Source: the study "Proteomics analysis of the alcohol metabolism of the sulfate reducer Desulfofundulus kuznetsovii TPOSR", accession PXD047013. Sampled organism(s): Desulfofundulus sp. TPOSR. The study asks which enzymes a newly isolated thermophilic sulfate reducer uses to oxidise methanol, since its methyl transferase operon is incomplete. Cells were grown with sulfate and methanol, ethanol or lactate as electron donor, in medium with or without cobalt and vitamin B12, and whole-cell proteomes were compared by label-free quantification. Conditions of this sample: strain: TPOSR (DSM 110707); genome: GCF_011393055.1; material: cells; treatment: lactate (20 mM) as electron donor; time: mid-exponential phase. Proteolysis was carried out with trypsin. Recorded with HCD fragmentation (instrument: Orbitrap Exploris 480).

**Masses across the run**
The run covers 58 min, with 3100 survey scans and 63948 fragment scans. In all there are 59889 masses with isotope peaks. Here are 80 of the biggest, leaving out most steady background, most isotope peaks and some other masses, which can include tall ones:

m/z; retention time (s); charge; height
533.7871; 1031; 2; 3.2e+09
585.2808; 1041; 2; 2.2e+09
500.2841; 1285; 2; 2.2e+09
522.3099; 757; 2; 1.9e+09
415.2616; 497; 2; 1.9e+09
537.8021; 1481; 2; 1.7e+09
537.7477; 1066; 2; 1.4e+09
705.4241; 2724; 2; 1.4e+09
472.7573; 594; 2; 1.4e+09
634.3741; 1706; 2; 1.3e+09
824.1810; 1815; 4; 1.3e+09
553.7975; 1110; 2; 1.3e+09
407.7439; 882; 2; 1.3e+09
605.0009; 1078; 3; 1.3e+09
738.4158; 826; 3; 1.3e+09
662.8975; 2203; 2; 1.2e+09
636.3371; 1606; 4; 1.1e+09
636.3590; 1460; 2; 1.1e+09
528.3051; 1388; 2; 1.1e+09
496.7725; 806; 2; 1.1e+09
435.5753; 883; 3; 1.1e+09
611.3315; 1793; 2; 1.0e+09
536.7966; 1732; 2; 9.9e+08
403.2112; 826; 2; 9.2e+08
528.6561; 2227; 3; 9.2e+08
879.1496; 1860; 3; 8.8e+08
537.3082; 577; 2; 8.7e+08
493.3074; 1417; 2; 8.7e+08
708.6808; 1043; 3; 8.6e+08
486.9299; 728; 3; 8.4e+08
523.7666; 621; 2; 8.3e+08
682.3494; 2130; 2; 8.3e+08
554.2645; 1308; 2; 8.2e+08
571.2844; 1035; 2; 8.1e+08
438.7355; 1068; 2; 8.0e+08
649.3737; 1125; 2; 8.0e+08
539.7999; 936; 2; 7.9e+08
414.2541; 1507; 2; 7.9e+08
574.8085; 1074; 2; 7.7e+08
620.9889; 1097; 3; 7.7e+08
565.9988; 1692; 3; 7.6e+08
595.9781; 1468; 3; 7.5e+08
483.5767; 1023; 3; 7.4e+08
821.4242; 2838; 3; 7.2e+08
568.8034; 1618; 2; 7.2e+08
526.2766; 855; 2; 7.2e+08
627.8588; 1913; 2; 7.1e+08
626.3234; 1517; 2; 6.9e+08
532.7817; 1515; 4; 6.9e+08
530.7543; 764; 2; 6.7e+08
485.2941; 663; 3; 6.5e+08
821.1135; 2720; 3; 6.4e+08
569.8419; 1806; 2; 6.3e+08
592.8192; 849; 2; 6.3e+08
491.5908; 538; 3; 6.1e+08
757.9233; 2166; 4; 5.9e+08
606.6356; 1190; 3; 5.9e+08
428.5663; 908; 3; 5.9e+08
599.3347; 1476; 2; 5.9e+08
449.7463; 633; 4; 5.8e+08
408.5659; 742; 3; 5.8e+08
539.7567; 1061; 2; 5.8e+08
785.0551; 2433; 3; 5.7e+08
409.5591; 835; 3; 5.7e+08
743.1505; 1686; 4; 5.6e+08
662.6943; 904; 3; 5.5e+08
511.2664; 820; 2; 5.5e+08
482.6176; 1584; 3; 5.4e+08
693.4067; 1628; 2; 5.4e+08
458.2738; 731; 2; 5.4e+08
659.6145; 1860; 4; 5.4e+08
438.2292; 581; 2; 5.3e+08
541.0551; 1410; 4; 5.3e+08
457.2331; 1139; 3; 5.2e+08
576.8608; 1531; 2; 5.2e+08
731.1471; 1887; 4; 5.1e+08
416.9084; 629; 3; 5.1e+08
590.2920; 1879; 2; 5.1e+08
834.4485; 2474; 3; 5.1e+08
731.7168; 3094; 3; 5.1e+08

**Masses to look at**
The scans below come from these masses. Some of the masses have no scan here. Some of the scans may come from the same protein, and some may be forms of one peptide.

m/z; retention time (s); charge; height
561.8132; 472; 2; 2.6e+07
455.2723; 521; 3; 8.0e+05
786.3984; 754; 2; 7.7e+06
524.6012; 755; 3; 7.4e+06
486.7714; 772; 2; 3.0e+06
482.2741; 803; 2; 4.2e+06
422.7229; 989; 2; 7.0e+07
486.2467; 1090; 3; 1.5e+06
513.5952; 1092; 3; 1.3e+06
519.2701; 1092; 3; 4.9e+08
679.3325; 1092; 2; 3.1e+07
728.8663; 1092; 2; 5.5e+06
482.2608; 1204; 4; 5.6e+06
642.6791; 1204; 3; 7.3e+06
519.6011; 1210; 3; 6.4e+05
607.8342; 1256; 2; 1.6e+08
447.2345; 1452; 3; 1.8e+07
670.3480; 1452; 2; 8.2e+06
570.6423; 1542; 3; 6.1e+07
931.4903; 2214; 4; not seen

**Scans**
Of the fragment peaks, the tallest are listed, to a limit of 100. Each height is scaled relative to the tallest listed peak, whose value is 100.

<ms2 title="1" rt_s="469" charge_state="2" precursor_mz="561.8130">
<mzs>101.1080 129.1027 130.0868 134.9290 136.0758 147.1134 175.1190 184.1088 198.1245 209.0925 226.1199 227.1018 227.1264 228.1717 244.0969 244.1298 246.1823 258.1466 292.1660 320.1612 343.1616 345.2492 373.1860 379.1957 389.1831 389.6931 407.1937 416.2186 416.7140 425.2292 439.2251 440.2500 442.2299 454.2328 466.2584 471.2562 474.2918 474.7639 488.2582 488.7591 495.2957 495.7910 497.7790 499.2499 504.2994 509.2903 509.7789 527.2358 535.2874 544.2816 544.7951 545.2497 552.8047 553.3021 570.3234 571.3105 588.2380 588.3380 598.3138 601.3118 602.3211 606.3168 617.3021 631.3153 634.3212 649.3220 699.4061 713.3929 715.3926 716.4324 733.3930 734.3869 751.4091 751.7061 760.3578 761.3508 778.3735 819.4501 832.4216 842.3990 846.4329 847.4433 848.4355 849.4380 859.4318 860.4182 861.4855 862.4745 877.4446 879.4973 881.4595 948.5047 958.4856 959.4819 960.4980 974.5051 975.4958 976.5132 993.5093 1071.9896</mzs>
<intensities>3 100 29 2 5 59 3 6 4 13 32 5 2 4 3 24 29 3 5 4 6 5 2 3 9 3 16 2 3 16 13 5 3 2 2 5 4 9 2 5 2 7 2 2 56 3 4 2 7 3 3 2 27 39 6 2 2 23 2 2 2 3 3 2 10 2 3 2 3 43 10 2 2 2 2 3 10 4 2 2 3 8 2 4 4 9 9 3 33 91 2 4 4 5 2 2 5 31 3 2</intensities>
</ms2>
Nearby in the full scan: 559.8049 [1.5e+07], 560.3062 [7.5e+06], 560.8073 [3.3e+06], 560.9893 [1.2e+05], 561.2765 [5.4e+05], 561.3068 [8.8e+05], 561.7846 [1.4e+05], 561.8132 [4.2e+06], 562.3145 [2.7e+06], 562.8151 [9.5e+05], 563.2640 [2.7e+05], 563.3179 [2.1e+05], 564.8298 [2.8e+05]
Peak annotations: 147.1134: y1 +K, 246.1823: y2 +V, 345.2492: y3 +V, 474.2918: y4 +E, 588.3380: y5 +N, 716.4324: y6 +K, 879.4973: y7 +Y, 440.2500: y7++, 504.2994: y8++ +K, 244.1298: b2 +DK, 407.1937: b3 +Y, 535.2874: b4 +K, 778.3735: b6 +NE, 389.6931: b6++, 877.4446: b7 +V, 439.2251: b7++, 976.5132: b8 +V, 488.7591: b8++, 129.1027: y1-H2O, 130.0868: y1-NH3, 228.1717: y2-H2O, 570.3234: y5-H2O, 571.3105: y5-NH3, 699.4061: y6-NH3, 861.4855: y7-H2O, 862.4745: y7-NH3, 495.2957: y8-H2O++, 495.7910: y8-NH3++, 226.1199: b2-H2O, 227.1018: b2-NH3, 389.1831: b3-H2O, 631.3153: b5-H2O, 760.3578: b6-H2O, 761.3508: b6-NH3, 859.4318: b7-H2O, 860.4182: b7-NH3, 959.4819: b8-NH3, 379.1957: a3, 552.8047: precursor-H2O++, 553.3021: precursor-NH3++, 292.1660: internal KY, 343.1616: internal NEV, 442.2299: internal NEVV, 471.2562: internal KNEV, 101.1080: imm K, 136.0758: imm Y
ID: DKYKNEVVK
Estimated probability: 99%
From: Large ribosomal subunit protein uL5 (rplE, A0A1M6G908, Desulfofundulus thermosubterraneus)

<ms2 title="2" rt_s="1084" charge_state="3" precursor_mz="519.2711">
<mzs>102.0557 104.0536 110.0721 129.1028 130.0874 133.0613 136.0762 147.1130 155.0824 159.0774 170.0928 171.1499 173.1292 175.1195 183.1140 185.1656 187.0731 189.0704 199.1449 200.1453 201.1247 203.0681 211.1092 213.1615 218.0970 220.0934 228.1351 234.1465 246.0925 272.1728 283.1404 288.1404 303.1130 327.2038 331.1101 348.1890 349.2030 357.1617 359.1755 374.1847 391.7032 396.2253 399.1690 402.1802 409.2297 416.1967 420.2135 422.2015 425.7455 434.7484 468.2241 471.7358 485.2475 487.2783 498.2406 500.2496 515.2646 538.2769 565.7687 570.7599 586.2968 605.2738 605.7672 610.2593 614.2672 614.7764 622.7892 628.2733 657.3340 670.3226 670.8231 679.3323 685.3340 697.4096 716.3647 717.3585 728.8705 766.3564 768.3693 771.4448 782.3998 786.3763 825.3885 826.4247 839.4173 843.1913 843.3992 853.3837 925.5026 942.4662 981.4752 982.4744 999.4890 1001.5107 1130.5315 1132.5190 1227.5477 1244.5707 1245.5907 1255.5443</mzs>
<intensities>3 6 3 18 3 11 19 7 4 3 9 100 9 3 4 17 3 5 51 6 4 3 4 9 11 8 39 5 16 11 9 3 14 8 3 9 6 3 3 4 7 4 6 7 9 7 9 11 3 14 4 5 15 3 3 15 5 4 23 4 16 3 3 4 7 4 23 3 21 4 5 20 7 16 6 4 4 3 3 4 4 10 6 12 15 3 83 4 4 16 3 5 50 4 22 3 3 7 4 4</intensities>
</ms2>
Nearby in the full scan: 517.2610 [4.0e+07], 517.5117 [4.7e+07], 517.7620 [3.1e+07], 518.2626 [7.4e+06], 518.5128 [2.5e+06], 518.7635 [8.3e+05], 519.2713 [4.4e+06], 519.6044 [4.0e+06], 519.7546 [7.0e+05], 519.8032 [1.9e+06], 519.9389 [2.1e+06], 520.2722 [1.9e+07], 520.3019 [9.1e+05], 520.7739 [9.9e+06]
Peak annotations: 147.1130: y1 +K, 234.1465: y2 +S, 348.1890: y3 +N, 485.2475: y4 +H, 586.2968: y5 +T, 657.3340: y6 +A, 786.3763: y7 +E, 843.3992: y8 +G, 422.2015: y8++, 942.4662: y9 +V, 471.7358: y9++, 999.4890: y10 +G, 500.2496: y10++, 1130.5315: y11 +M, 565.7687: y11++, 1244.5707: y12 +N, 622.7892: y12++, 679.3323: y13++ +I, 728.8705: y14++ +V, 199.1449: b2 +VV, 129.1028: y1-H2O, 130.0874: y1-NH3, 468.2241: y4-NH3, 768.3693: y7-H2O, 825.3885: y8-H2O, 981.4752: y10-H2O, 1227.5477: y12-NH3, 670.3226: y13-H2O++, 670.8231: y13-NH3++, 171.1499: a2, 159.0774: internal GE-CO, 185.1656: internal VI-CO, 187.0731: internal GE, 189.0704: internal MG, 213.1615: internal VI, 218.0970: internal NM-CO, 228.1351: internal IN, 246.0925: internal NM, 288.1404: internal MGV, 303.1130: internal NMG, 327.2038: internal VIN, 359.1755: internal INM, 402.1802: internal NMGV, 416.1967: internal INMG, 102.0557: imm E, 104.0536: imm M, 110.0721: imm H
ID: VVINMGVGEATHNSK
Estimated probability: 99%
From: Large ribosomal subunit protein uL5 (rplE, A0A1M6G908, Desulfofundulus thermosubterraneus)
Likely interfering peptide: SLGPFEPHR (2+, m/z 520.27): 175.1195: y1, 201.1247: b2, 409.2297: y3, 538.2769: y4, 782.3998: y6, 839.4173: y7

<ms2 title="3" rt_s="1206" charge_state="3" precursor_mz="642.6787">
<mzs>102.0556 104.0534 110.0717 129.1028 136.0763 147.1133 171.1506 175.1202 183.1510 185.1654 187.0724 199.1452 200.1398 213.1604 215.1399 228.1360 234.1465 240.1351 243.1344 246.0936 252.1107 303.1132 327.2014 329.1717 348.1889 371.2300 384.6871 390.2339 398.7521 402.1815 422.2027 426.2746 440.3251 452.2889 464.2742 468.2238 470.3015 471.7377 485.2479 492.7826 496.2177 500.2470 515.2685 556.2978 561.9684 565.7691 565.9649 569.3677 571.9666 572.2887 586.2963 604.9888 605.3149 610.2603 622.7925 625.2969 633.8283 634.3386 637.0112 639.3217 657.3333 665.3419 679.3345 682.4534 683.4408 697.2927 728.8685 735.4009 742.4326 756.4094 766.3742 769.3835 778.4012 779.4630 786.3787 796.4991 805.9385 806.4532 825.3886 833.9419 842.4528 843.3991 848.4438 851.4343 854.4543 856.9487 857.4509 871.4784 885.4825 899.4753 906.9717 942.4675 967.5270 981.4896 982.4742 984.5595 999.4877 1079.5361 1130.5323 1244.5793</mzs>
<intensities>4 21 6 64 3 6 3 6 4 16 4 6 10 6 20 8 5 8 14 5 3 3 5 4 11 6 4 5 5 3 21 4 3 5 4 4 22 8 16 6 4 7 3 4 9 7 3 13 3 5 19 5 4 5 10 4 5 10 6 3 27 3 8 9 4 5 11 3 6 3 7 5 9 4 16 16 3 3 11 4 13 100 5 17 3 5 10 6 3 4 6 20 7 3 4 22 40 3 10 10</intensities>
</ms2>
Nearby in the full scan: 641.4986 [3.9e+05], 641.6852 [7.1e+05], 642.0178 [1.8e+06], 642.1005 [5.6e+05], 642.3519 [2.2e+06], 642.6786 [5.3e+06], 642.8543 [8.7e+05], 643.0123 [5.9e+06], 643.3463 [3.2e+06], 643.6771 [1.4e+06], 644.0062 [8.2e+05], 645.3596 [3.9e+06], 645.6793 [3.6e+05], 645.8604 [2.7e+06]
Against scan 2, this peptide measures about 370.22 Da heavier. The peaks in common include scan 2's y10, y10++, y11, y11++, y12, y12++, y13++ and y14++. Shifted by that mass: scan 2's b2 to 569.3677 (b5 here).
Peak annotations: 147.1133: y1 +K, 234.1465: y2 +S, 348.1889: y3 +N, 485.2479: y4 +H, 586.2963: y5 +T, 657.3333: y6 +A, 329.1717: y6++, 786.3787: y7 +E, 843.3991: y8 +G, 422.2027: y8++, 942.4675: y9 +V, 471.7377: y9++, 999.4877: y10 +G, 500.2470: y10++, 1130.5323: y11 +M, 565.7691: y11++, 1244.5793: y12 +N, 622.7925: y12++, 679.3345: y13++ +I, 728.8685: y14++ +V, 778.4012: y15++ +V, 842.4528: y16++ +K, 561.9684: y16+++, 906.9717: y17++ +E, 243.1344: b2 +LE, 371.2300: b3 +K, 470.3015: b4 +V, 569.3677: b5 +V, 682.4534: b6 +I, 796.4991: b7 +N, 398.7521: b7++, 464.2742: b8++ +M, 984.5595: b9 +G, 492.7826: b9++, 129.1028: y1-H2O, 468.2238: y4-NH3, 639.3217: y6-H2O, 384.6871: y7-H2O++, 825.3886: y8-H2O, 833.9419: y16-NH3++, 452.2889: b4-H2O, 779.4630: b7-NH3, 390.2339: b7-NH3++, 967.5270: b9-NH3, 215.1399: a2, 171.1506: internal VV-CO, 185.1654: internal VI-CO, 187.0724: internal GE, 199.1452: internal VV, 200.1398: internal IN-CO, 213.1604: internal VI, 228.1360: internal IN, 246.0936: internal NM, 252.1107: internal HN, 303.1132: internal NMG, 327.2014: internal VIN, 402.1815: internal NMGV, 426.2746: internal VVIN, 440.3251: internal KVVI, 102.0556: imm E, 104.0534: imm M, 110.0717: imm H
ID: LEKVVINMGVGEATHNSK
Estimated probability: 99%
From: Large ribosomal subunit protein uL5 (rplE, A0A1M6G908, Desulfofundulus thermosubterraneus)

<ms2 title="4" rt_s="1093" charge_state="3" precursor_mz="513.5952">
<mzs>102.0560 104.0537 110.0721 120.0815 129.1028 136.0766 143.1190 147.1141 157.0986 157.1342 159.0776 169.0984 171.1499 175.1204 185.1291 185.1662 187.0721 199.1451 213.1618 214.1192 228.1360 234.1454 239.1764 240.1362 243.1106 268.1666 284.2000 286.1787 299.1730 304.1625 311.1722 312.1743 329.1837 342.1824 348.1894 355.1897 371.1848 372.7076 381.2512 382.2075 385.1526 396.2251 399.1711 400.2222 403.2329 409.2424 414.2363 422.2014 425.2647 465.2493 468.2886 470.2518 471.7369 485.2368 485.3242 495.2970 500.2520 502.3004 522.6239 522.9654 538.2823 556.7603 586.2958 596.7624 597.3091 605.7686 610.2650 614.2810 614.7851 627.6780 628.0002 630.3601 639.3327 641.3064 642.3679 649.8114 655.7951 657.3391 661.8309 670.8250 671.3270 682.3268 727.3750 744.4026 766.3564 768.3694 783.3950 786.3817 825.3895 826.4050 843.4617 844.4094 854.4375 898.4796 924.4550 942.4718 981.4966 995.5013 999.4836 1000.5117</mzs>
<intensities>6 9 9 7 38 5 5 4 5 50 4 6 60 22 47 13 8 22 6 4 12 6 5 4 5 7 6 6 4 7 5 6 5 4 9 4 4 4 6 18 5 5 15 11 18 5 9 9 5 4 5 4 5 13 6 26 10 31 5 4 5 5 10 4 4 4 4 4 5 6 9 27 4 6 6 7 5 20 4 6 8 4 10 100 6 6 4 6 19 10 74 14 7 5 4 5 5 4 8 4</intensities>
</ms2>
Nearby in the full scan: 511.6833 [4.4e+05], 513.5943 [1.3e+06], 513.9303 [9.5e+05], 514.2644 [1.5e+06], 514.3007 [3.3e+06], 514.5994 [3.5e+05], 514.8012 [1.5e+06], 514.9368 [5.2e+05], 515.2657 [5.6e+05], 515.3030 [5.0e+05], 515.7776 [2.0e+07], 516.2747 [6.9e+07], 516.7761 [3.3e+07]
Compared with scan 2, this peptide measures about 17.03 Da lighter. Recurring here: that scan's y5, y6, y7, y8++, y9, y9++, y10 and y10++. Shifted by that mass, divided by the ion's charge: scan 2's y12++ to 614.2810, y13++ to 670.8250.
Peak annotations: 147.1141: y1 +K, 234.1454: y2 +S, 348.1894: y3 +N, 586.2958: y5 +TH, 657.3391: y6 +A, 786.3817: y7 +E, 422.2014: y8++ +G, 942.4718: y9 +V, 471.7369: y9++, 999.4836: y10 +G, 500.2520: y10++, 614.2810: y12++ +N(-nh3)M, 670.8250: y13++ +I, 199.1451: b2 +VV, 409.2424: b4 +IN(-nh3), 597.3091: b6 +MG, 129.1028: y1-H2O, 639.3327: y6-H2O, 768.3694: y7-H2O, 825.3895: y8-H2O, 924.4550: y9-H2O, 556.7603: y11-H2O++, 605.7686: y12-NH3++, 171.1499: a2, 381.2512: a4, 214.1192: internal GVG, 385.1526: internal N(-nh3)MGV, 399.1711: internal IN(-nh3)MG, 102.0560: imm E, 104.0537: imm M, 110.0721: imm H, 614.7851: y12++ 13C, 671.3270: y13++ 13C
ID: VVIN(-nh3)MGVGEATHNSK
Estimated probability: 75%
From: Large ribosomal subunit protein uL5 (rplE, A0A1M6G908, Desulfofundulus thermosubterraneus), if the peptide is right

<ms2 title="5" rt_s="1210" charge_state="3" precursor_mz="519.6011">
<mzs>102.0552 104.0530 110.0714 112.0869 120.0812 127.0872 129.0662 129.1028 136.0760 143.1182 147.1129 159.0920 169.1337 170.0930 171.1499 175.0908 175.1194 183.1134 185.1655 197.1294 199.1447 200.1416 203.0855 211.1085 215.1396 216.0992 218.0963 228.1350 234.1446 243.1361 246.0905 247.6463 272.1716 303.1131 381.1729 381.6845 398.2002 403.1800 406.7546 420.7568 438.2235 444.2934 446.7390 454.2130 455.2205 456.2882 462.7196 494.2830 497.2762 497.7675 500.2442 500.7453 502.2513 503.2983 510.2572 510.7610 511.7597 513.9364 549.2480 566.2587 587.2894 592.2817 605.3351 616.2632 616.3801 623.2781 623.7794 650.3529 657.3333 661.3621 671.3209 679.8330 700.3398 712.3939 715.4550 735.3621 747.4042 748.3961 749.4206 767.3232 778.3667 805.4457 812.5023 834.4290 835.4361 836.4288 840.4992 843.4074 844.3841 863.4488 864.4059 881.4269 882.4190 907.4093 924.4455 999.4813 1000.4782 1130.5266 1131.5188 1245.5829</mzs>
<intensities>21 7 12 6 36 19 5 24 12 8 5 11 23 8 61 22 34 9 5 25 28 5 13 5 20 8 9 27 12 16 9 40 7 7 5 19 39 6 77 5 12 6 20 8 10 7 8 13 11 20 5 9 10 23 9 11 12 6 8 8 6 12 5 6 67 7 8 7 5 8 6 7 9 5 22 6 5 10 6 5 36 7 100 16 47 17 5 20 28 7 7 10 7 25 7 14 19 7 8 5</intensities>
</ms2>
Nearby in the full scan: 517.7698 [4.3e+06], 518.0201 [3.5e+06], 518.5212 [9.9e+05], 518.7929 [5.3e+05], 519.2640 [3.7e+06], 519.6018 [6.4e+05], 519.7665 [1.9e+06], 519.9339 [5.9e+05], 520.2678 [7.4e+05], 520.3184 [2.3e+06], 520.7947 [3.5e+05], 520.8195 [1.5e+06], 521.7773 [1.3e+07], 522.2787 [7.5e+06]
Compared with scan 2, the neutral mass is about 0.99 Da heavier. Recurring here: that scan's b2, y1 and y2. Shifted by that mass, divided by the ion's charge: that scan's y5 to 587.2894, y8 to 844.3841, y10 to 1000.4782, y10++ to 500.7453, y11 to 1131.5188.
Peak annotations: 147.1129: y1 +K, 234.1446: y2 +S, 175.0908: y3++ +N(deam), 587.2894: y5 +TH, 844.3841: y8 +GEA, 1000.4782: y10 +GV, 500.7453: y10++, 1131.5188: y11 +M, 566.2587: y11++, 1245.5829: y12 +N, 623.2781: y12++, 679.8330: y13++ +I, 199.1447: b2 +VV, 129.1028: y1-H2O, 671.3209: y13-NH3++, 171.1499: a2, 102.0552: imm E, 104.0530: imm M, 110.0714: imm H, 623.7794: y12++ 13C
ID: VVINMGVGEATHN(deam)SK
Estimated probability: 70%
From: Large ribosomal subunit protein uL5 (rplE, A0A1M6G908, Desulfofundulus thermosubterraneus), if the peptide is right

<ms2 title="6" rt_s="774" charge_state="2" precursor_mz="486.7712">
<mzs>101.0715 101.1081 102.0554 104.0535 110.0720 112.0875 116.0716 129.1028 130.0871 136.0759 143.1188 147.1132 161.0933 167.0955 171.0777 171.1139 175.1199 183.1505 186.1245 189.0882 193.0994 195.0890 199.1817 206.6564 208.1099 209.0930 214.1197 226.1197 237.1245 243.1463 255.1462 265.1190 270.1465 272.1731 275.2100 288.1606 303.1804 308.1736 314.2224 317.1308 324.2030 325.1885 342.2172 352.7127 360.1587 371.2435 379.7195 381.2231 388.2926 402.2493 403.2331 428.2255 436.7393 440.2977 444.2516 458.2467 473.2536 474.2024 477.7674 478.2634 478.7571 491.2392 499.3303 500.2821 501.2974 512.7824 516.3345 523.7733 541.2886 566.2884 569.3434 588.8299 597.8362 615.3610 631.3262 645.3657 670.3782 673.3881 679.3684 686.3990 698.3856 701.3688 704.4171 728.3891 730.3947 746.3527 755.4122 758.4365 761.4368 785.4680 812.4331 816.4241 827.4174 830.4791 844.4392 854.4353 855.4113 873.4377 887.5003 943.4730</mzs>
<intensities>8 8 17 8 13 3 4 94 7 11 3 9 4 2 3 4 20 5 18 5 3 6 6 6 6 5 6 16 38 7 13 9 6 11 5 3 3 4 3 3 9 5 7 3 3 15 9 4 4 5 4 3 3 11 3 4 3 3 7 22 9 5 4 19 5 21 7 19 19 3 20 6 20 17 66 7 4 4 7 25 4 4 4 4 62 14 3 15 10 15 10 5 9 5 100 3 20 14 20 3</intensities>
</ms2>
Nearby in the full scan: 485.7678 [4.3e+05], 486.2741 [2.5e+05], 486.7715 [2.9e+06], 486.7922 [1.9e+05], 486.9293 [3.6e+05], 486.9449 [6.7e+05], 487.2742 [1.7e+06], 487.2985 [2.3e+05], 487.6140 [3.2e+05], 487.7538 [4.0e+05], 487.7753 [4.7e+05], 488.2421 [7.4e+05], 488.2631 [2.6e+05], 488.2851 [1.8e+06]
Peak annotations: 175.1199: y1 +R, 272.1731: y2 +P, 371.2435: y3 +V, 500.2821: y4 +E, 631.3262: y5 +M, 730.3947: y6 +V, 844.4392: y7 +N, 243.1463: b2 +KN, 342.2172: b3 +V, 473.2536: b4 +M, 701.3688: b6 +EV, 255.1462: y2-NH3, 827.4174: y7-NH3, 226.1197: b2-NH3, 324.2030: b3-H2O, 325.1885: b3-NH3, 101.1081: a1, 314.2224: a3, 477.7674: precursor-H2O++, 360.1587: internal VME, 474.2024: internal NVME, 102.0554: imm E, 104.0535: imm M, 112.0875: imm R-NH3
ID: KNVMEVPR
Estimated probability: 99%
From: Large ribosomal subunit protein uL5 (rplE, A0A1M6G908, Desulfofundulus thermosubterraneus)

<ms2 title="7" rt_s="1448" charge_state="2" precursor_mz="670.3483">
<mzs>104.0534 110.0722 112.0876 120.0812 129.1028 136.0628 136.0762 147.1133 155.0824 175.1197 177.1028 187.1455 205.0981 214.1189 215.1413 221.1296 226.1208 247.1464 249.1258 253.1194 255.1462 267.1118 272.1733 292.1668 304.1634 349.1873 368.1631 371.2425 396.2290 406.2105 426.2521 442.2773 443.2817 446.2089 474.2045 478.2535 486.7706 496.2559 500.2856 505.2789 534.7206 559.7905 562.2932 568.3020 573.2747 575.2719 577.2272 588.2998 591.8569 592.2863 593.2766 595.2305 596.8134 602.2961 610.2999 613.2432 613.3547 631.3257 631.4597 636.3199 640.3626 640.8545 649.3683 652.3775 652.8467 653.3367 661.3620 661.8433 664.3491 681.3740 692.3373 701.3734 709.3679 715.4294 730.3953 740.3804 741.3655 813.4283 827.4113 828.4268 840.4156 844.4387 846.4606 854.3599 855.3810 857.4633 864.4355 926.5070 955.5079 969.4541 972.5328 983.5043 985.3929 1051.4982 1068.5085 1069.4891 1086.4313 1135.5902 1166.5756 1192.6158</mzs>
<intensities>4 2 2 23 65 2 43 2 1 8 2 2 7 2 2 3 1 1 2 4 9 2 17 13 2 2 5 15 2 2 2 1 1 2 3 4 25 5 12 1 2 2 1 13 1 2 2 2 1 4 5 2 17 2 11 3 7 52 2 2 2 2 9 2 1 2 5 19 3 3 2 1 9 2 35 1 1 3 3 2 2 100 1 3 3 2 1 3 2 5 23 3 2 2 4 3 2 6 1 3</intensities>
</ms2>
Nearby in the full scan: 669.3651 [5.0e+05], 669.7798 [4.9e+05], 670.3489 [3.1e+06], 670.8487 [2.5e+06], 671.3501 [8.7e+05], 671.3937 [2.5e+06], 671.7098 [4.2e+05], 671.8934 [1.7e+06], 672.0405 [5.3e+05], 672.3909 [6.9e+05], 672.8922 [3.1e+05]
Relative to scan 6, this peptide measures about 367.15 Da heavier. Recurring here: scan 6's y1, y2, y3, y4, y5, y6 and y7. Moved by the same mass: that scan's b2 to 610.2999 (b5 here), b3 to 709.3679 (b6 here), b4 to 840.4156 (b7 here).
Peak annotations: 175.1197: y1 +R, 272.1733: y2 +P, 371.2425: y3 +V, 500.2856: y4 +E, 631.3257: y5 +M, 730.3953: y6 +V, 844.4387: y7 +N, 972.5328: y8 +K, 486.7706: y8++, 1135.5902: y9 +Y, 568.3020: y9++, 1192.6158: y10 +G, 596.8134: y10++, 205.0981: b2 +FG, 368.1631: b3 +Y, 496.2559: b4 +K, 610.2999: b5 +N, 709.3679: b6 +V, 840.4156: b7 +M, 969.4541: b8 +E, 255.1462: y2-NH3, 827.4113: y7-NH3, 955.5079: y8-NH3, 559.7905: y9-NH3++, 588.2998: y10-NH3++, 592.2863: b5-H2O, 593.2766: b5-NH3, 692.3373: b6-NH3, 1051.4982: b9-NH3, 177.1028: a2, 681.3740: a6, 214.1189: internal NV, 292.1668: internal YK, 349.1873: internal GYK, 406.2105: internal YKN, 474.2045: internal NVME, 505.2789: internal YKNV, 104.0534: imm M, 112.0876: imm R-NH3, 120.0812: imm F, 136.0762: imm Y
ID: FGYKNVMEVPR
Estimated probability: 99%
From: Large ribosomal subunit protein uL5 (rplE, A0A1M6G908, Desulfofundulus thermosubterraneus)

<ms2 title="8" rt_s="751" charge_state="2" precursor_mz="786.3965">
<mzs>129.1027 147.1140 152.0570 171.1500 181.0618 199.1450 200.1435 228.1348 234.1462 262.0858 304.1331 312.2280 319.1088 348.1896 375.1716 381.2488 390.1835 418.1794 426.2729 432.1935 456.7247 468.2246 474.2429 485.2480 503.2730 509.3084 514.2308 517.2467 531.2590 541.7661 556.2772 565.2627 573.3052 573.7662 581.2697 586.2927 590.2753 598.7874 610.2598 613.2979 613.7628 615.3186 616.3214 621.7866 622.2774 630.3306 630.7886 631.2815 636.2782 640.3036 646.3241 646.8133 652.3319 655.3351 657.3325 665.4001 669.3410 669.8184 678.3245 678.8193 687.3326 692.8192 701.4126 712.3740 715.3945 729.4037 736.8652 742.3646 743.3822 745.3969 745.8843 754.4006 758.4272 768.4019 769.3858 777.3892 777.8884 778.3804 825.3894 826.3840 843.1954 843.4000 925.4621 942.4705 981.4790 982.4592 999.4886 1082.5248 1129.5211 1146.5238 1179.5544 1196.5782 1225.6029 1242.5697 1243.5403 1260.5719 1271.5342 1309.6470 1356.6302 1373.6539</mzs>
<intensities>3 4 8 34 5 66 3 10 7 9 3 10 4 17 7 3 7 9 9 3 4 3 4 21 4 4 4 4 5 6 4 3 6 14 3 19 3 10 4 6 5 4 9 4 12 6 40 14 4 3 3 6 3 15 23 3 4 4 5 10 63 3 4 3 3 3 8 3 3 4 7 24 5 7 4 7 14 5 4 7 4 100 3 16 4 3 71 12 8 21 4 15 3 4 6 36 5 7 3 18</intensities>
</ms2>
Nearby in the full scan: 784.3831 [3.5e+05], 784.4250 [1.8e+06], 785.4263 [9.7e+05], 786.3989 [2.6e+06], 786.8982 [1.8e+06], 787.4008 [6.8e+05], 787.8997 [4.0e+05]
Relative to scan 2, the neutral mass is about 15.99 Da heavier. Shared peaks include scan 2's y2, y3, y4, y5, y6, y8, y9 and y10. Moved by the same mass, divided by the ion's charge: that scan's y11 to 1146.5238, y11++ to 573.7662, y12 to 1260.5719, y12++ to 630.7886, y13++ to 687.3326.
Peak annotations: 147.1140: y1 +K, 234.1462: y2 +S, 348.1896: y3 +N, 485.2480: y4 +H, 586.2927: y5 +T, 657.3325: y6 +A, 843.4000: y8 +GE, 942.4705: y9 +V, 999.4886: y10 +G, 1146.5238: y11 +M(ox), 573.7662: y11++, 1260.5719: y12 +N, 630.7886: y12++, 1373.6539: y13 +I, 687.3326: y13++, 736.8652: y14++ +V, 199.1450: b2 +VV, 312.2280: b3 +I, 426.2729: b4 +N, 573.3052: b5 +M(ox), 630.3306: b6 +G, 729.4037: b7 +V, 129.1027: y1-H2O, 468.2246: y4-NH3, 640.3036: y6-NH3, 825.3894: y8-H2O, 981.4790: y10-H2O, 982.4592: y10-NH3, 1082.5248: y11-CH4SO, 541.7661: y11-CH4SO++, 1196.5782: y12-CH4SO, 1242.5697: y12-H2O, 1243.5403: y12-NH3, 598.7874: y12-CH4SO++, 621.7866: y12-H2O++, 622.2774: y12-NH3++, 1309.6470: y13-CH4SO, 1356.6302: y13-NH3, 655.3351: y13-CH4SO++, 678.3245: y13-H2O++, 678.8193: y13-NH3++, 509.3084: b5-CH4SO, 556.2772: b5-NH3, 613.2979: b6-NH3, 665.4001: b7-CH4SO, 712.3740: b7-NH3, 768.4019: b8-H2O, 769.3858: b8-NH3, 171.1500: a2, 754.4006: precursor-CH4SO++, 777.3892: precursor-H2O++, 777.8884: precursor-NH3++, 228.1348: internal IN, 262.0858: internal NM(ox), 304.1331: internal M(ox)GV, 319.1088: internal NM(ox)G, 375.1716: internal INM(ox), 418.1794: internal NM(ox)GV, 432.1935: internal INM(ox)G, 474.2429: internal VINM(ox)
ID: VVINM(ox)GVGEATHNSK
Estimated probability: 99%
From: Large ribosomal subunit protein uL5 (rplE, A0A1M6G908, Desulfofundulus thermosubterraneus)

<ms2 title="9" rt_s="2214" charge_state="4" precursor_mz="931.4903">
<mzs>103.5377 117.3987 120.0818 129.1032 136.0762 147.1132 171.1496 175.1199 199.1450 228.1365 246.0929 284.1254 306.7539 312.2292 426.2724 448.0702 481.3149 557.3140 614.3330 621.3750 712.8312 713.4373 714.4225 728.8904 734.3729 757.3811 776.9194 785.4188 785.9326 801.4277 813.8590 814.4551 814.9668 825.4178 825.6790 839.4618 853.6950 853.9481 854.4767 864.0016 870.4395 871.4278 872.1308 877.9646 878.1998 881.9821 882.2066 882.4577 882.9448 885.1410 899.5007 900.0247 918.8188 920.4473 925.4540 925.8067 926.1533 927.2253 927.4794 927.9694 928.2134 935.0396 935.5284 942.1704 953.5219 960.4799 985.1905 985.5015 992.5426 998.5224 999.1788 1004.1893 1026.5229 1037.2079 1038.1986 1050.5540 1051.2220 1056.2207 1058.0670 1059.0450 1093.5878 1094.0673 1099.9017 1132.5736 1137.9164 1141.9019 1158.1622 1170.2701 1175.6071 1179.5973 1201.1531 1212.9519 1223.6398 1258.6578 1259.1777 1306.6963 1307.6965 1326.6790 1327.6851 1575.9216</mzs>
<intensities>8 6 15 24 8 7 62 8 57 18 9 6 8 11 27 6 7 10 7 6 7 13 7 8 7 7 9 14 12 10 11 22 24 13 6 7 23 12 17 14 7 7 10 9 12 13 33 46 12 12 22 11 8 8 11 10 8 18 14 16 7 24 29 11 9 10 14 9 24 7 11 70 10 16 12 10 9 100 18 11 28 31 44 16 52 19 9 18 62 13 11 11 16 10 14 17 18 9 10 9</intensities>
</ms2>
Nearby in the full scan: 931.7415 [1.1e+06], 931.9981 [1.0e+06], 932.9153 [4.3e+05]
Compared with scan 8, this peptide measures about 2151.15 Da heavier. Recurring here: that scan's b2, b3 and b4.
Peak annotations: 175.1199: y1 +R, 621.3750: y11++, 713.4373: y13++ +LA, 814.4551: y15++ +SD, 864.0016: y16++ +V, 899.5007: y17++ +A, 935.0396: y18++ +A, 992.5426: y19++ +D, 1058.0670: y20++ +M, 1093.5878: y21++ +A, 1201.1531: y23++ +SK, 1326.6790: y25++ +HN, 942.1704: y27+++ +AT, 985.1905: y28+++ +E, 1004.1893: y29+++ +G, 1037.2079: y30+++ +V, 1056.2207: y31+++ +G, 1099.9017: y32+++ +M, 1137.9164: y33+++ +N, 1175.6071: y34+++ +I, 199.1450: b2 +VV, 312.2292: b3 +I, 426.2724: b4 +N, 557.3140: b5 +M, 614.3330: b6 +G, 870.4395: b17++, 171.1496: a2, 927.2253: precursor-NH3++++, 228.1365: internal IN, 246.0929: internal NM, 927.4794: precursor-NH3++++ 13C
ID: VVINMGVGEATHNSKAMDAAVSDLATITGQRPVITR
Estimated probability: 99%
From: Large ribosomal subunit protein uL5 (rplE, A0A1M6G908, Desulfofundulus thermosubterraneus)

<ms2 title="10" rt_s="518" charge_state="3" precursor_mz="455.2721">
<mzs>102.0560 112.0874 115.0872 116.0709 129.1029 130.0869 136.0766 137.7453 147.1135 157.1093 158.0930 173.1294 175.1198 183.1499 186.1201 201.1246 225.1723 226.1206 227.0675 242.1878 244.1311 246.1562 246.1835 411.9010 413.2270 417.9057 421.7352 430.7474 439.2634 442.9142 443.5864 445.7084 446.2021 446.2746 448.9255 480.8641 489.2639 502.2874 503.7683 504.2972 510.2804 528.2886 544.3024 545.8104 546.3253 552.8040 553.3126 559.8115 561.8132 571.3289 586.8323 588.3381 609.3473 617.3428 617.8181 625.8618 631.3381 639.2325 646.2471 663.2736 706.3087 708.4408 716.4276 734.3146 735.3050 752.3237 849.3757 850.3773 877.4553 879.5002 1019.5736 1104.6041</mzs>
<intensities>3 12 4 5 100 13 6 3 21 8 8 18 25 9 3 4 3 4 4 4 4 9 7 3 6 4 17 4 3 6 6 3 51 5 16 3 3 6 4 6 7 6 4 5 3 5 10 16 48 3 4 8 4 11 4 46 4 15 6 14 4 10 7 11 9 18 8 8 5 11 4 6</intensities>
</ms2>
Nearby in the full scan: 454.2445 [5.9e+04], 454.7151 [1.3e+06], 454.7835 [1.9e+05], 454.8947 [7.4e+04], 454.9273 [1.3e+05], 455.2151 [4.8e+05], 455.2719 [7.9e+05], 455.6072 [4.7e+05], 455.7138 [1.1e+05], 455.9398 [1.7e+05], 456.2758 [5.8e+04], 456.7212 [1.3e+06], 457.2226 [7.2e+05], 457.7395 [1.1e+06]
Against scan 1, this peptide measures about 241.18 Da heavier. Shared peaks include scan 1's y1, y2, y5, y6, y7 and y8++. Moved by the same mass, divided by the ion's charge: that scan's b6++ to 510.2804 (b8++ here), b7++ to 559.8115 (b9++ here), b8++ to 609.3473 (b10++ here).
Peak annotations: 147.1135: y1 +K, 246.1835: y2 +V, 173.1294: y3++ +V, 588.3381: y5 +NE, 716.4276: y6 +K, 879.5002: y7 +Y, 504.2972: y8++ +K, 561.8132: y9++ +D, 625.8618: y10++ +K, 242.1878: b2 +LK, 510.2804: b8++, 559.8115: b9++ +V, 609.3473: b10++ +V, 129.1029: y1-H2O, 130.0869: y1-NH3, 1104.6041: y9-H2O, 552.8040: y9-H2O++, 617.3428: y10-NH3++, 631.3381: b5-NH3, 102.0560: imm E, 136.0766: imm Y
ID: LKDKYKNEVVK
Estimated probability: 99%
From: Large ribosomal subunit protein uL5 (rplE, A0A1M6G908, Desulfofundulus thermosubterraneus)

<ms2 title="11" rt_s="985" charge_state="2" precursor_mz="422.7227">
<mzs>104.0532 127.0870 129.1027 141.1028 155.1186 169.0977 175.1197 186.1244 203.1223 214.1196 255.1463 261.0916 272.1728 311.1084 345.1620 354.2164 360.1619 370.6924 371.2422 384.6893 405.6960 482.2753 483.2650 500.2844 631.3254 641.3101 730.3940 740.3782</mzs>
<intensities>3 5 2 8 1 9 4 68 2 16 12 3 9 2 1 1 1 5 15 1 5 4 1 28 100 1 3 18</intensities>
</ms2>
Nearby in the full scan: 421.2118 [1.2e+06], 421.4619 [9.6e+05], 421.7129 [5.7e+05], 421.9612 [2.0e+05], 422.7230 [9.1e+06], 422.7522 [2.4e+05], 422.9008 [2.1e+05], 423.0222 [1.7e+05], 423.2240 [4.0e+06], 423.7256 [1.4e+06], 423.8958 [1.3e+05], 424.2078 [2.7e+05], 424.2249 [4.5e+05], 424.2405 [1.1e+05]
Against scan 6, this peptide measures about 128.10 Da lighter. The peaks in common include scan 6's y1, y2, y3, y4, y5 and y6. Moved by the same mass: scan 6's b3 to 214.1196 (b2 here), b4 to 345.1620 (b3 here).
Peak annotations: 175.1197: y1 +R, 272.1728: y2 +P, 371.2422: y3 +V, 500.2844: y4 +E, 631.3254: y5 +M, 730.3940: y6 +V, 214.1196: b2 +NV, 345.1620: b3 +M, 255.1463: y2-NH3, 354.2164: y3-NH3, 482.2753: y4-H2O, 186.1244: a2, 261.0916: internal ME, 360.1619: internal VME, 104.0532: imm M
ID: NVMEVPR
Estimated probability: 99%
From: Large ribosomal subunit protein uL5 (rplE, A0A1M6G908, Desulfofundulus thermosubterraneus)

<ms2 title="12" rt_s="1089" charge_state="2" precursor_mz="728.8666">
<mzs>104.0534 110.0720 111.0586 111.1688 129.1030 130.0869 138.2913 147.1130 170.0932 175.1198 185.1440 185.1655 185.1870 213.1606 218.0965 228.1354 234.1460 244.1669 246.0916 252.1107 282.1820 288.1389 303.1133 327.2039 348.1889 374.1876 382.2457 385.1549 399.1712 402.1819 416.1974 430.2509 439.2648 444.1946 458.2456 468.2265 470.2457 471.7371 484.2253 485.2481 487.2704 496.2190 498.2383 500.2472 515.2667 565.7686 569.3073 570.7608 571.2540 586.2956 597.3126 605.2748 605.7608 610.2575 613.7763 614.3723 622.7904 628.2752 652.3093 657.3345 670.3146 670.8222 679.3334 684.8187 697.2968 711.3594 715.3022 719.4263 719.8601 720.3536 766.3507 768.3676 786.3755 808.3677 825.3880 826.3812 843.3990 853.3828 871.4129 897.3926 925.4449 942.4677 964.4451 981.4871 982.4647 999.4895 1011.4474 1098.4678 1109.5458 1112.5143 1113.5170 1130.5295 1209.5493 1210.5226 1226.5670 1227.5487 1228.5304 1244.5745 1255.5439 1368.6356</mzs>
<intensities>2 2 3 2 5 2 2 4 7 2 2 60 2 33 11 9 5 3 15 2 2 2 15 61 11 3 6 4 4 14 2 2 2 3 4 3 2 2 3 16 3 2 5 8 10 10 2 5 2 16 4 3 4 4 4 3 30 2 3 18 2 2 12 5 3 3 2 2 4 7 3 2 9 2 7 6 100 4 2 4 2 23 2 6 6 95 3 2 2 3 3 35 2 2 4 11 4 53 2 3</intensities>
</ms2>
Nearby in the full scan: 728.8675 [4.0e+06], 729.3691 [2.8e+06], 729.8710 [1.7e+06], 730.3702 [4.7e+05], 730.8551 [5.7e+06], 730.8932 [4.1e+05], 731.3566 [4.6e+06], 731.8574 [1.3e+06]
Relative to scan 2, the neutral mass is about 99.07 Da lighter. The two peak together, so the shorter may have broken off the longer in the ion source. The peaks in common include scan 2's y9++, y10, y10++, y11, y11++, y12, y12++ and y13++.
Peak annotations: 147.1130: y1 +K, 234.1460: y2 +S, 348.1889: y3 +N, 485.2481: y4 +H, 586.2956: y5 +T, 657.3345: y6 +A, 786.3755: y7 +E, 843.3990: y8 +G, 942.4677: y9 +V, 471.7371: y9++, 999.4895: y10 +G, 500.2472: y10++, 1130.5295: y11 +M, 565.7686: y11++, 1244.5745: y12 +N, 622.7904: y12++, 679.3334: y13++ +I, 213.1606: b2 +VI, 327.2039: b3 +N, 458.2456: b4 +M, 515.2667: b5 +G, 1109.5458: b11, 129.1030: y1-H2O, 130.0869: y1-NH3, 468.2265: y4-NH3, 768.3676: y7-H2O, 825.3880: y8-H2O, 925.4449: y9-NH3, 981.4871: y10-H2O, 982.4647: y10-NH3, 1112.5143: y11-H2O, 1226.5670: y12-H2O, 1227.5487: y12-NH3, 670.8222: y13-NH3++, 498.2383: b5-NH3, 597.3126: b6-NH3, 185.1655: a2, 430.2509: a4, 487.2704: a5, 719.8601: precursor-H2O++, 720.3536: precursor-NH3++, 218.0965: internal NM-CO, 228.1354: internal IN, 246.0916: internal NM, 252.1107: internal HN, 288.1389: internal MGV, 303.1133: internal NMG, 402.1819: internal NMGV, 416.1974: internal INMG, 104.0534: imm M, 110.0720: imm H, 1113.5170: y11-H2O 13C
ID: VINMGVGEATHNSK
Estimated probability: 99%
From: Large ribosomal subunit protein uL5 (rplE, A0A1M6G908, Desulfofundulus thermosubterraneus)

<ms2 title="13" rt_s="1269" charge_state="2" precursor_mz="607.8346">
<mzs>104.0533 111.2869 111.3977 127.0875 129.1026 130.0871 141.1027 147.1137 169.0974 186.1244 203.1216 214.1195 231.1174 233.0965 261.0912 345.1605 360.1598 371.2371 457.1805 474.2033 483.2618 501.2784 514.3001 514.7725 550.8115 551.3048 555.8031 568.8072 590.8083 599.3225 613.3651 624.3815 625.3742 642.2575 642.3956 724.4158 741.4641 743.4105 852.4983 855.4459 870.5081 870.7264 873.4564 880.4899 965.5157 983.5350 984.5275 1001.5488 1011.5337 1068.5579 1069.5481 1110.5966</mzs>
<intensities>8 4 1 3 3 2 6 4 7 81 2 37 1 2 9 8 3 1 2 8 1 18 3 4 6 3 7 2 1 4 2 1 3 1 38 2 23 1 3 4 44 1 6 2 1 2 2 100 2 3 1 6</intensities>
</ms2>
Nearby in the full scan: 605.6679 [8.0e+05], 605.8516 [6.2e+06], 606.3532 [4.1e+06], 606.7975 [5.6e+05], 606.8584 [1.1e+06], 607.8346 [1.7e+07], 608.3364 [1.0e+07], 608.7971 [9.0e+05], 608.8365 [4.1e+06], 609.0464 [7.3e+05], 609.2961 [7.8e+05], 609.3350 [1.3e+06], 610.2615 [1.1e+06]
Relative to scan 11, this peptide measures about 370.22 Da heavier. The peaks in common include that scan's b2 and b3. Shifted by that mass: that scan's y2 to 642.3956 (y5 here), y3 to 741.4641 (y6 here), y4 to 870.5081 (y7 here), y5 to 1001.5488 (y8 here).
Peak annotations: 147.1137: y1 +K, 642.3956: y5, 741.4641: y6 +V, 371.2371: y6++, 870.5081: y7 +E, 1001.5488: y8 +M, 501.2784: y8++, 550.8115: y9++ +V, 214.1195: b2 +NV, 345.1605: b3 +M, 474.2033: b4 +E, 1068.5579: b9, 129.1026: y1-H2O, 130.0871: y1-NH3, 624.3815: y5-H2O, 625.3742: y5-NH3, 852.4983: y7-H2O, 983.5350: y8-H2O, 984.5275: y8-NH3, 457.1805: b4-NH3, 186.1244: a2, 599.3225: precursor-NH3++, 203.1216: internal VM-CO, 231.1174: internal VM, 233.0965: internal ME-CO, 261.0912: internal ME, 360.1598: internal VME, 104.0533: imm M
ID: NVMEVPRLEK
Estimated probability: 99%
From: Large ribosomal subunit protein uL5 (rplE, A0A1M6G908, Desulfofundulus thermosubterraneus)

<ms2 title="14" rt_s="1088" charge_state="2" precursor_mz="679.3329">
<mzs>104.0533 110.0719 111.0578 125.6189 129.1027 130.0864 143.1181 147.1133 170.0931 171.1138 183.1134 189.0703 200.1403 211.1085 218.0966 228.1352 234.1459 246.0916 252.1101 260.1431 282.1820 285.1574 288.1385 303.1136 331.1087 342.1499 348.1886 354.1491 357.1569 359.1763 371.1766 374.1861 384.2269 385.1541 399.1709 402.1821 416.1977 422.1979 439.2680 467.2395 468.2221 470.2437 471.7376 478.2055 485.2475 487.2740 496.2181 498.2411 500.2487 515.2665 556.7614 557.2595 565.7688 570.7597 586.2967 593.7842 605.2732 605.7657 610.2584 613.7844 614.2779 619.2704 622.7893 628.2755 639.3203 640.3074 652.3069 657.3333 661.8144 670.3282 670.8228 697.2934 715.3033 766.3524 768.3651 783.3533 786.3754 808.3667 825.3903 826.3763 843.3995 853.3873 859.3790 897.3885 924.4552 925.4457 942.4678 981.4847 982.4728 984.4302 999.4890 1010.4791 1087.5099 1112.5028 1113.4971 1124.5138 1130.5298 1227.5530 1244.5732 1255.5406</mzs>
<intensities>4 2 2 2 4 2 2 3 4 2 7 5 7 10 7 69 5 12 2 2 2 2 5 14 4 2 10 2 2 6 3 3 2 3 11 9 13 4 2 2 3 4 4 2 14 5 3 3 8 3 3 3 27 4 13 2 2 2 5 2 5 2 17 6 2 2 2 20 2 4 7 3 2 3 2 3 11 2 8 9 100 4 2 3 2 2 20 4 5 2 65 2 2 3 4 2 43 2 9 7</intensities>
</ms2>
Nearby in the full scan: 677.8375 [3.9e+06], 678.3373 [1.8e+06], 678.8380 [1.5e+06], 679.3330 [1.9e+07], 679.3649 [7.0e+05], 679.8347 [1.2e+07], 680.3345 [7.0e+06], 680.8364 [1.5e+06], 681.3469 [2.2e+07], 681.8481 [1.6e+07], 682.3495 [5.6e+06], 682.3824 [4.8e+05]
Against scan 12, the neutral mass is about 99.07 Da lighter. The two peak together, so the shorter may have broken off the longer in the ion source. The peaks in common include that scan's y9, y9++, y10, y10++, y11, y11++, y12 and y12++. Shifted by that mass: that scan's b3 to 228.1352 (b2 here), b4 to 359.1763 (b3 here), b5 to 416.1977 (b4 here), b11 to 1010.4791 (b10 here).
Peak annotations: 147.1133: y1 +K, 234.1459: y2 +S, 348.1886: y3 +N, 485.2475: y4 +H, 586.2967: y5 +T, 657.3333: y6 +A, 786.3754: y7 +E, 843.3995: y8 +G, 942.4678: y9 +V, 471.7376: y9++, 999.4890: y10 +G, 500.2487: y10++, 1130.5298: y11 +M, 565.7688: y11++, 1244.5732: y12 +N, 622.7893: y12++, 228.1352: b2 +IN, 359.1763: b3 +M, 416.1977: b4 +G, 515.2665: b5 +V, 1010.4791: b10, 1124.5138: b11 +N, 129.1027: y1-H2O, 130.0864: y1-NH3, 467.2395: y4-H2O, 468.2221: y4-NH3, 639.3203: y6-H2O, 640.3074: y6-NH3, 768.3651: y7-H2O, 825.3903: y8-H2O, 826.3763: y8-NH3, 924.4552: y9-H2O, 925.4457: y9-NH3, 981.4847: y10-H2O, 1113.4971: y11-NH3, 556.7614: y11-H2O++, 557.2595: y11-NH3++, 1227.5530: y12-NH3, 613.7844: y12-H2O++, 614.2779: y12-NH3++, 211.1085: b2-NH3, 342.1499: b3-NH3, 399.1709: b4-NH3, 498.2411: b5-NH3, 200.1403: a2, 487.2740: a5, 670.3282: precursor-H2O++, 670.8228: precursor-NH3++, 189.0703: internal MG, 218.0966: internal NM-CO, 246.0916: internal NM, 252.1101: internal HN, 288.1385: internal MGV, 303.1136: internal NMG, 402.1821: internal NMGV, 104.0533: imm M, 110.0719: imm H
ID: INMGVGEATHNSK
Estimated probability: 99%
From: Large ribosomal subunit protein uL5 (rplE, A0A1M6G908, Desulfofundulus thermosubterraneus)

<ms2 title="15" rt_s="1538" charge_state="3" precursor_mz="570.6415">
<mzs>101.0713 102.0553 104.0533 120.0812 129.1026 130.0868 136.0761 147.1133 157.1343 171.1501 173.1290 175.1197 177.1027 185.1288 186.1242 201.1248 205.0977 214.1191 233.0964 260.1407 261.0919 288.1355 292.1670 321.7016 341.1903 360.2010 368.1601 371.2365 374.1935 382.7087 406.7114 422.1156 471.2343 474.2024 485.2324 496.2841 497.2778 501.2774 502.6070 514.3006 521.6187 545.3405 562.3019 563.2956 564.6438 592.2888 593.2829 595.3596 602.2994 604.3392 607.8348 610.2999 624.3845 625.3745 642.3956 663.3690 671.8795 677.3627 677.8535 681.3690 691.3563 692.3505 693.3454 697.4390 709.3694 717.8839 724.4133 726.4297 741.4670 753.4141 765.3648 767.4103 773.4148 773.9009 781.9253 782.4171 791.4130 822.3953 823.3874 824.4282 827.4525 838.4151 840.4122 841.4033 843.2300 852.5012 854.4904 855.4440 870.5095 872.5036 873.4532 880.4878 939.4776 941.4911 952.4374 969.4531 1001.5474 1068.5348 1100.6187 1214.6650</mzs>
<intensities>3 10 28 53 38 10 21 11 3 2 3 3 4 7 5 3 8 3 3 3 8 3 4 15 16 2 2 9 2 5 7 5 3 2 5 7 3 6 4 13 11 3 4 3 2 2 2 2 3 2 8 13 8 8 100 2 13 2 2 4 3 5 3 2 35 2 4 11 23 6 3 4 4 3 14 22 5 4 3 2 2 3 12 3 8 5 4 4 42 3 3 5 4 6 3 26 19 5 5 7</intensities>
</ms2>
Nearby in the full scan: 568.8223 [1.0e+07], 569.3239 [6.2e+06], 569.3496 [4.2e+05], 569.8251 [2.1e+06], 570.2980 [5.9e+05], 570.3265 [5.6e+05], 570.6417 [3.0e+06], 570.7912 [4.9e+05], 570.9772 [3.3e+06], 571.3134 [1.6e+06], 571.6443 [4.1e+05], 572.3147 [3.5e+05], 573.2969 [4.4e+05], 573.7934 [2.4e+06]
Compared with scan 7, the neutral mass is about 370.22 Da heavier. Shared peaks include scan 7's b2, b3, b5, b6, b7 and b8. Shifted by that mass: that scan's y1 to 545.3405 (y4 here), y2 to 642.3956 (y5 here), y3 to 741.4670 (y6 here), y4 to 870.5095 (y7 here), y5 to 1001.5474 (y8 here).
Peak annotations: 147.1133: y1 +K, 545.3405: y4 +RLE, 642.3956: y5 +P, 321.7016: y5++, 741.4670: y6 +V, 371.2365: y6++, 870.5095: y7 +E, 1001.5474: y8 +M, 501.2774: y8++, 1100.6187: y9 +V, 1214.6650: y10 +N, 607.8348: y10++, 671.8795: y11++ +K, 753.4141: y12++ +Y, 781.9253: y13++ +G, 521.6187: y13+++, 205.0977: b2 +FG, 368.1601: b3 +Y, 610.2999: b5 +KN, 709.3694: b6 +V, 840.4122: b7 +M, 969.4531: b8 +E, 485.2324: b8++, 717.8839: b12++, 129.1026: y1-H2O, 130.0868: y1-NH3, 624.3845: y5-H2O, 625.3745: y5-NH3, 852.5012: y7-H2O, 663.3690: y11-NH3++, 773.4148: y13-NH3++, 592.2888: b5-H2O, 691.3563: b6-H2O, 822.3953: b7-H2O, 823.3874: b7-NH3, 177.1027: a2, 564.6438: precursor-H2O+++, 186.1242: internal NV-CO, 214.1191: internal NV, 233.0964: internal ME-CO, 261.0919: internal ME, 292.1670: internal YK, 474.2024: internal NVME, 102.0553: imm E, 104.0533: imm M, 120.0812: imm F, 136.0761: imm Y
ID: FGYKNVMEVPRLEK
Estimated probability: 99%
From: Large ribosomal subunit protein uL5 (rplE, A0A1M6G908, Desulfofundulus thermosubterraneus)

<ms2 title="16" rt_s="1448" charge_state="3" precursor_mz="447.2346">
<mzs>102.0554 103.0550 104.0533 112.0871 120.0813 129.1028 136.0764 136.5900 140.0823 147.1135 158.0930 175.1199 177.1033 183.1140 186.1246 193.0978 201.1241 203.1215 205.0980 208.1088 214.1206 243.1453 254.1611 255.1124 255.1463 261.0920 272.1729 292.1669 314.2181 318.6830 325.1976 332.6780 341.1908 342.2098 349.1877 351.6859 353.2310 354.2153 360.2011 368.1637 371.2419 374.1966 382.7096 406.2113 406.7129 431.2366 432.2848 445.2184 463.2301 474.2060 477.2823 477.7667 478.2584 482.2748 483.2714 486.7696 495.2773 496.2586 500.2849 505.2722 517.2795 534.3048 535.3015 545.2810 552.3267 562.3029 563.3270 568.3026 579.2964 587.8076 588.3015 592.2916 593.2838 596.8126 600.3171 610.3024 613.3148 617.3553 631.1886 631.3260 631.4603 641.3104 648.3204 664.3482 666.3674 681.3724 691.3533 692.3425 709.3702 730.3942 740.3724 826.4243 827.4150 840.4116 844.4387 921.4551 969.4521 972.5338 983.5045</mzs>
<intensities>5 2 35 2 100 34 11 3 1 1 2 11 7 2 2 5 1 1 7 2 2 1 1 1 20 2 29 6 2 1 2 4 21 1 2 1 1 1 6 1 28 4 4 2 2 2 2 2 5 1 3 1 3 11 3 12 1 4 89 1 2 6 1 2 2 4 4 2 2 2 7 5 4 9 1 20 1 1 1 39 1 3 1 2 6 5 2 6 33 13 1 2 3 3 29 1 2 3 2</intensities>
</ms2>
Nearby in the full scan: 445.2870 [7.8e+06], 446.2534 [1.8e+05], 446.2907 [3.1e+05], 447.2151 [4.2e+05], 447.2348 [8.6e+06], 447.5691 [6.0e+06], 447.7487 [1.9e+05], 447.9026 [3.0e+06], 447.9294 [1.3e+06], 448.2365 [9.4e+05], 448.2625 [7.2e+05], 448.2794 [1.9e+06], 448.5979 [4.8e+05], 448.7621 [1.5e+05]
The same neutral mass as scan 7, at another charge and at about the same time. Shared peaks include scan 7's y4, y5, y6, y7, y8, y8++, y9++ and y10++.
Peak annotations: 175.1199: y1 +R, 272.1729: y2 +P, 136.5900: y2++, 371.2419: y3 +V, 186.1246: y3++, 500.2849: y4 +E, 631.3260: y5 +M, 730.3942: y6 +V, 844.4387: y7 +N, 972.5338: y8 +K, 486.7696: y8++, 568.3026: y9++ +Y, 596.8126: y10++ +G, 205.0980: b2 +FG, 368.1637: b3 +Y, 496.2586: b4 +K, 610.3024: b5 +N, 709.3702: b6 +V, 840.4116: b7 +M, 969.4521: b8 +E, 158.0930: y1-NH3, 254.1611: y2-H2O, 255.1463: y2-NH3, 353.2310: y3-H2O, 354.2153: y3-NH3, 482.2748: y4-H2O, 613.3148: y5-H2O, 826.4243: y7-H2O, 827.4150: y7-NH3, 477.7667: y8-H2O++, 478.2584: y8-NH3++, 587.8076: y10-H2O++, 588.3015: y10-NH3++, 592.2916: b5-H2O, 691.3533: b6-H2O, 692.3425: b6-NH3, 177.1033: a2, 681.3724: a6, 214.1206: internal NV, 243.1453: internal KN, 261.0920: internal ME, 292.1669: internal YK, 349.1877: internal GYK, 406.2113: internal YKN, 463.2301: internal GYKN, 474.2060: internal NVME, 102.0554: imm E, 104.0533: imm M, 112.0871: imm R-NH3, 120.0813: imm F, 136.0764: imm Y
ID: FGYKNVMEVPR
Estimated probability: 99%
From: Large ribosomal subunit protein uL5 (rplE, A0A1M6G908, Desulfofundulus thermosubterraneus)

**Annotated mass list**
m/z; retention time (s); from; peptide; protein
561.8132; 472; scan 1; DKYKNEVVK; rplE
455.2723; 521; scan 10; LKDKYKNEVVK; rplE
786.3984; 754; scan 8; VVINM(ox)GVGEATHNSK; rplE
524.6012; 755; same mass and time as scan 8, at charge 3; VVINM(ox)GVGEATHNSK; rplE
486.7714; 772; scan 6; KNVMEVPR; rplE
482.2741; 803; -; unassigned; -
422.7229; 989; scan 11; NVMEVPR; rplE
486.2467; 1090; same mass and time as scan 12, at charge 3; VINMGVGEATHNSK; rplE
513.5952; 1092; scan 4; VVIN(-nh3)MGVGEATHNSK (uncertain); rplE, if the peptide is right
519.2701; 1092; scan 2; VVINMGVGEATHNSK; rplE
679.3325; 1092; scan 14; INMGVGEATHNSK; rplE
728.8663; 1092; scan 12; VINMGVGEATHNSK; rplE
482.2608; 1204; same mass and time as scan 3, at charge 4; LEKVVINMGVGEATHNSK; rplE
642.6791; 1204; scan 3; LEKVVINMGVGEATHNSK; rplE
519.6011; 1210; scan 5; VVINMGVGEATHN(deam)SK (uncertain); rplE, if the peptide is right
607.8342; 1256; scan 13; NVMEVPRLEK; rplE
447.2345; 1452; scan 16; FGYKNVMEVPR; rplE
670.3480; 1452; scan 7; FGYKNVMEVPR; rplE
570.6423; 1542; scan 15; FGYKNVMEVPRLEK; rplE
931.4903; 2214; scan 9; VVINMGVGEATHNSKAMDAAVSDLATITGQRPVITR; rplE

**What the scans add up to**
- Scans 1, 2, 3, 6, 7, 8, 9, 10, 11, 12, 13, 14, 15 and 16: 12 peptides of Large ribosomal subunit protein uL5 (rplE, A0A1M6G908, Desulfofundulus thermosubterraneus). These scans cover residues 4-14 and 20-69 of its 180 residues. Scans 4 and 5 may belong here too.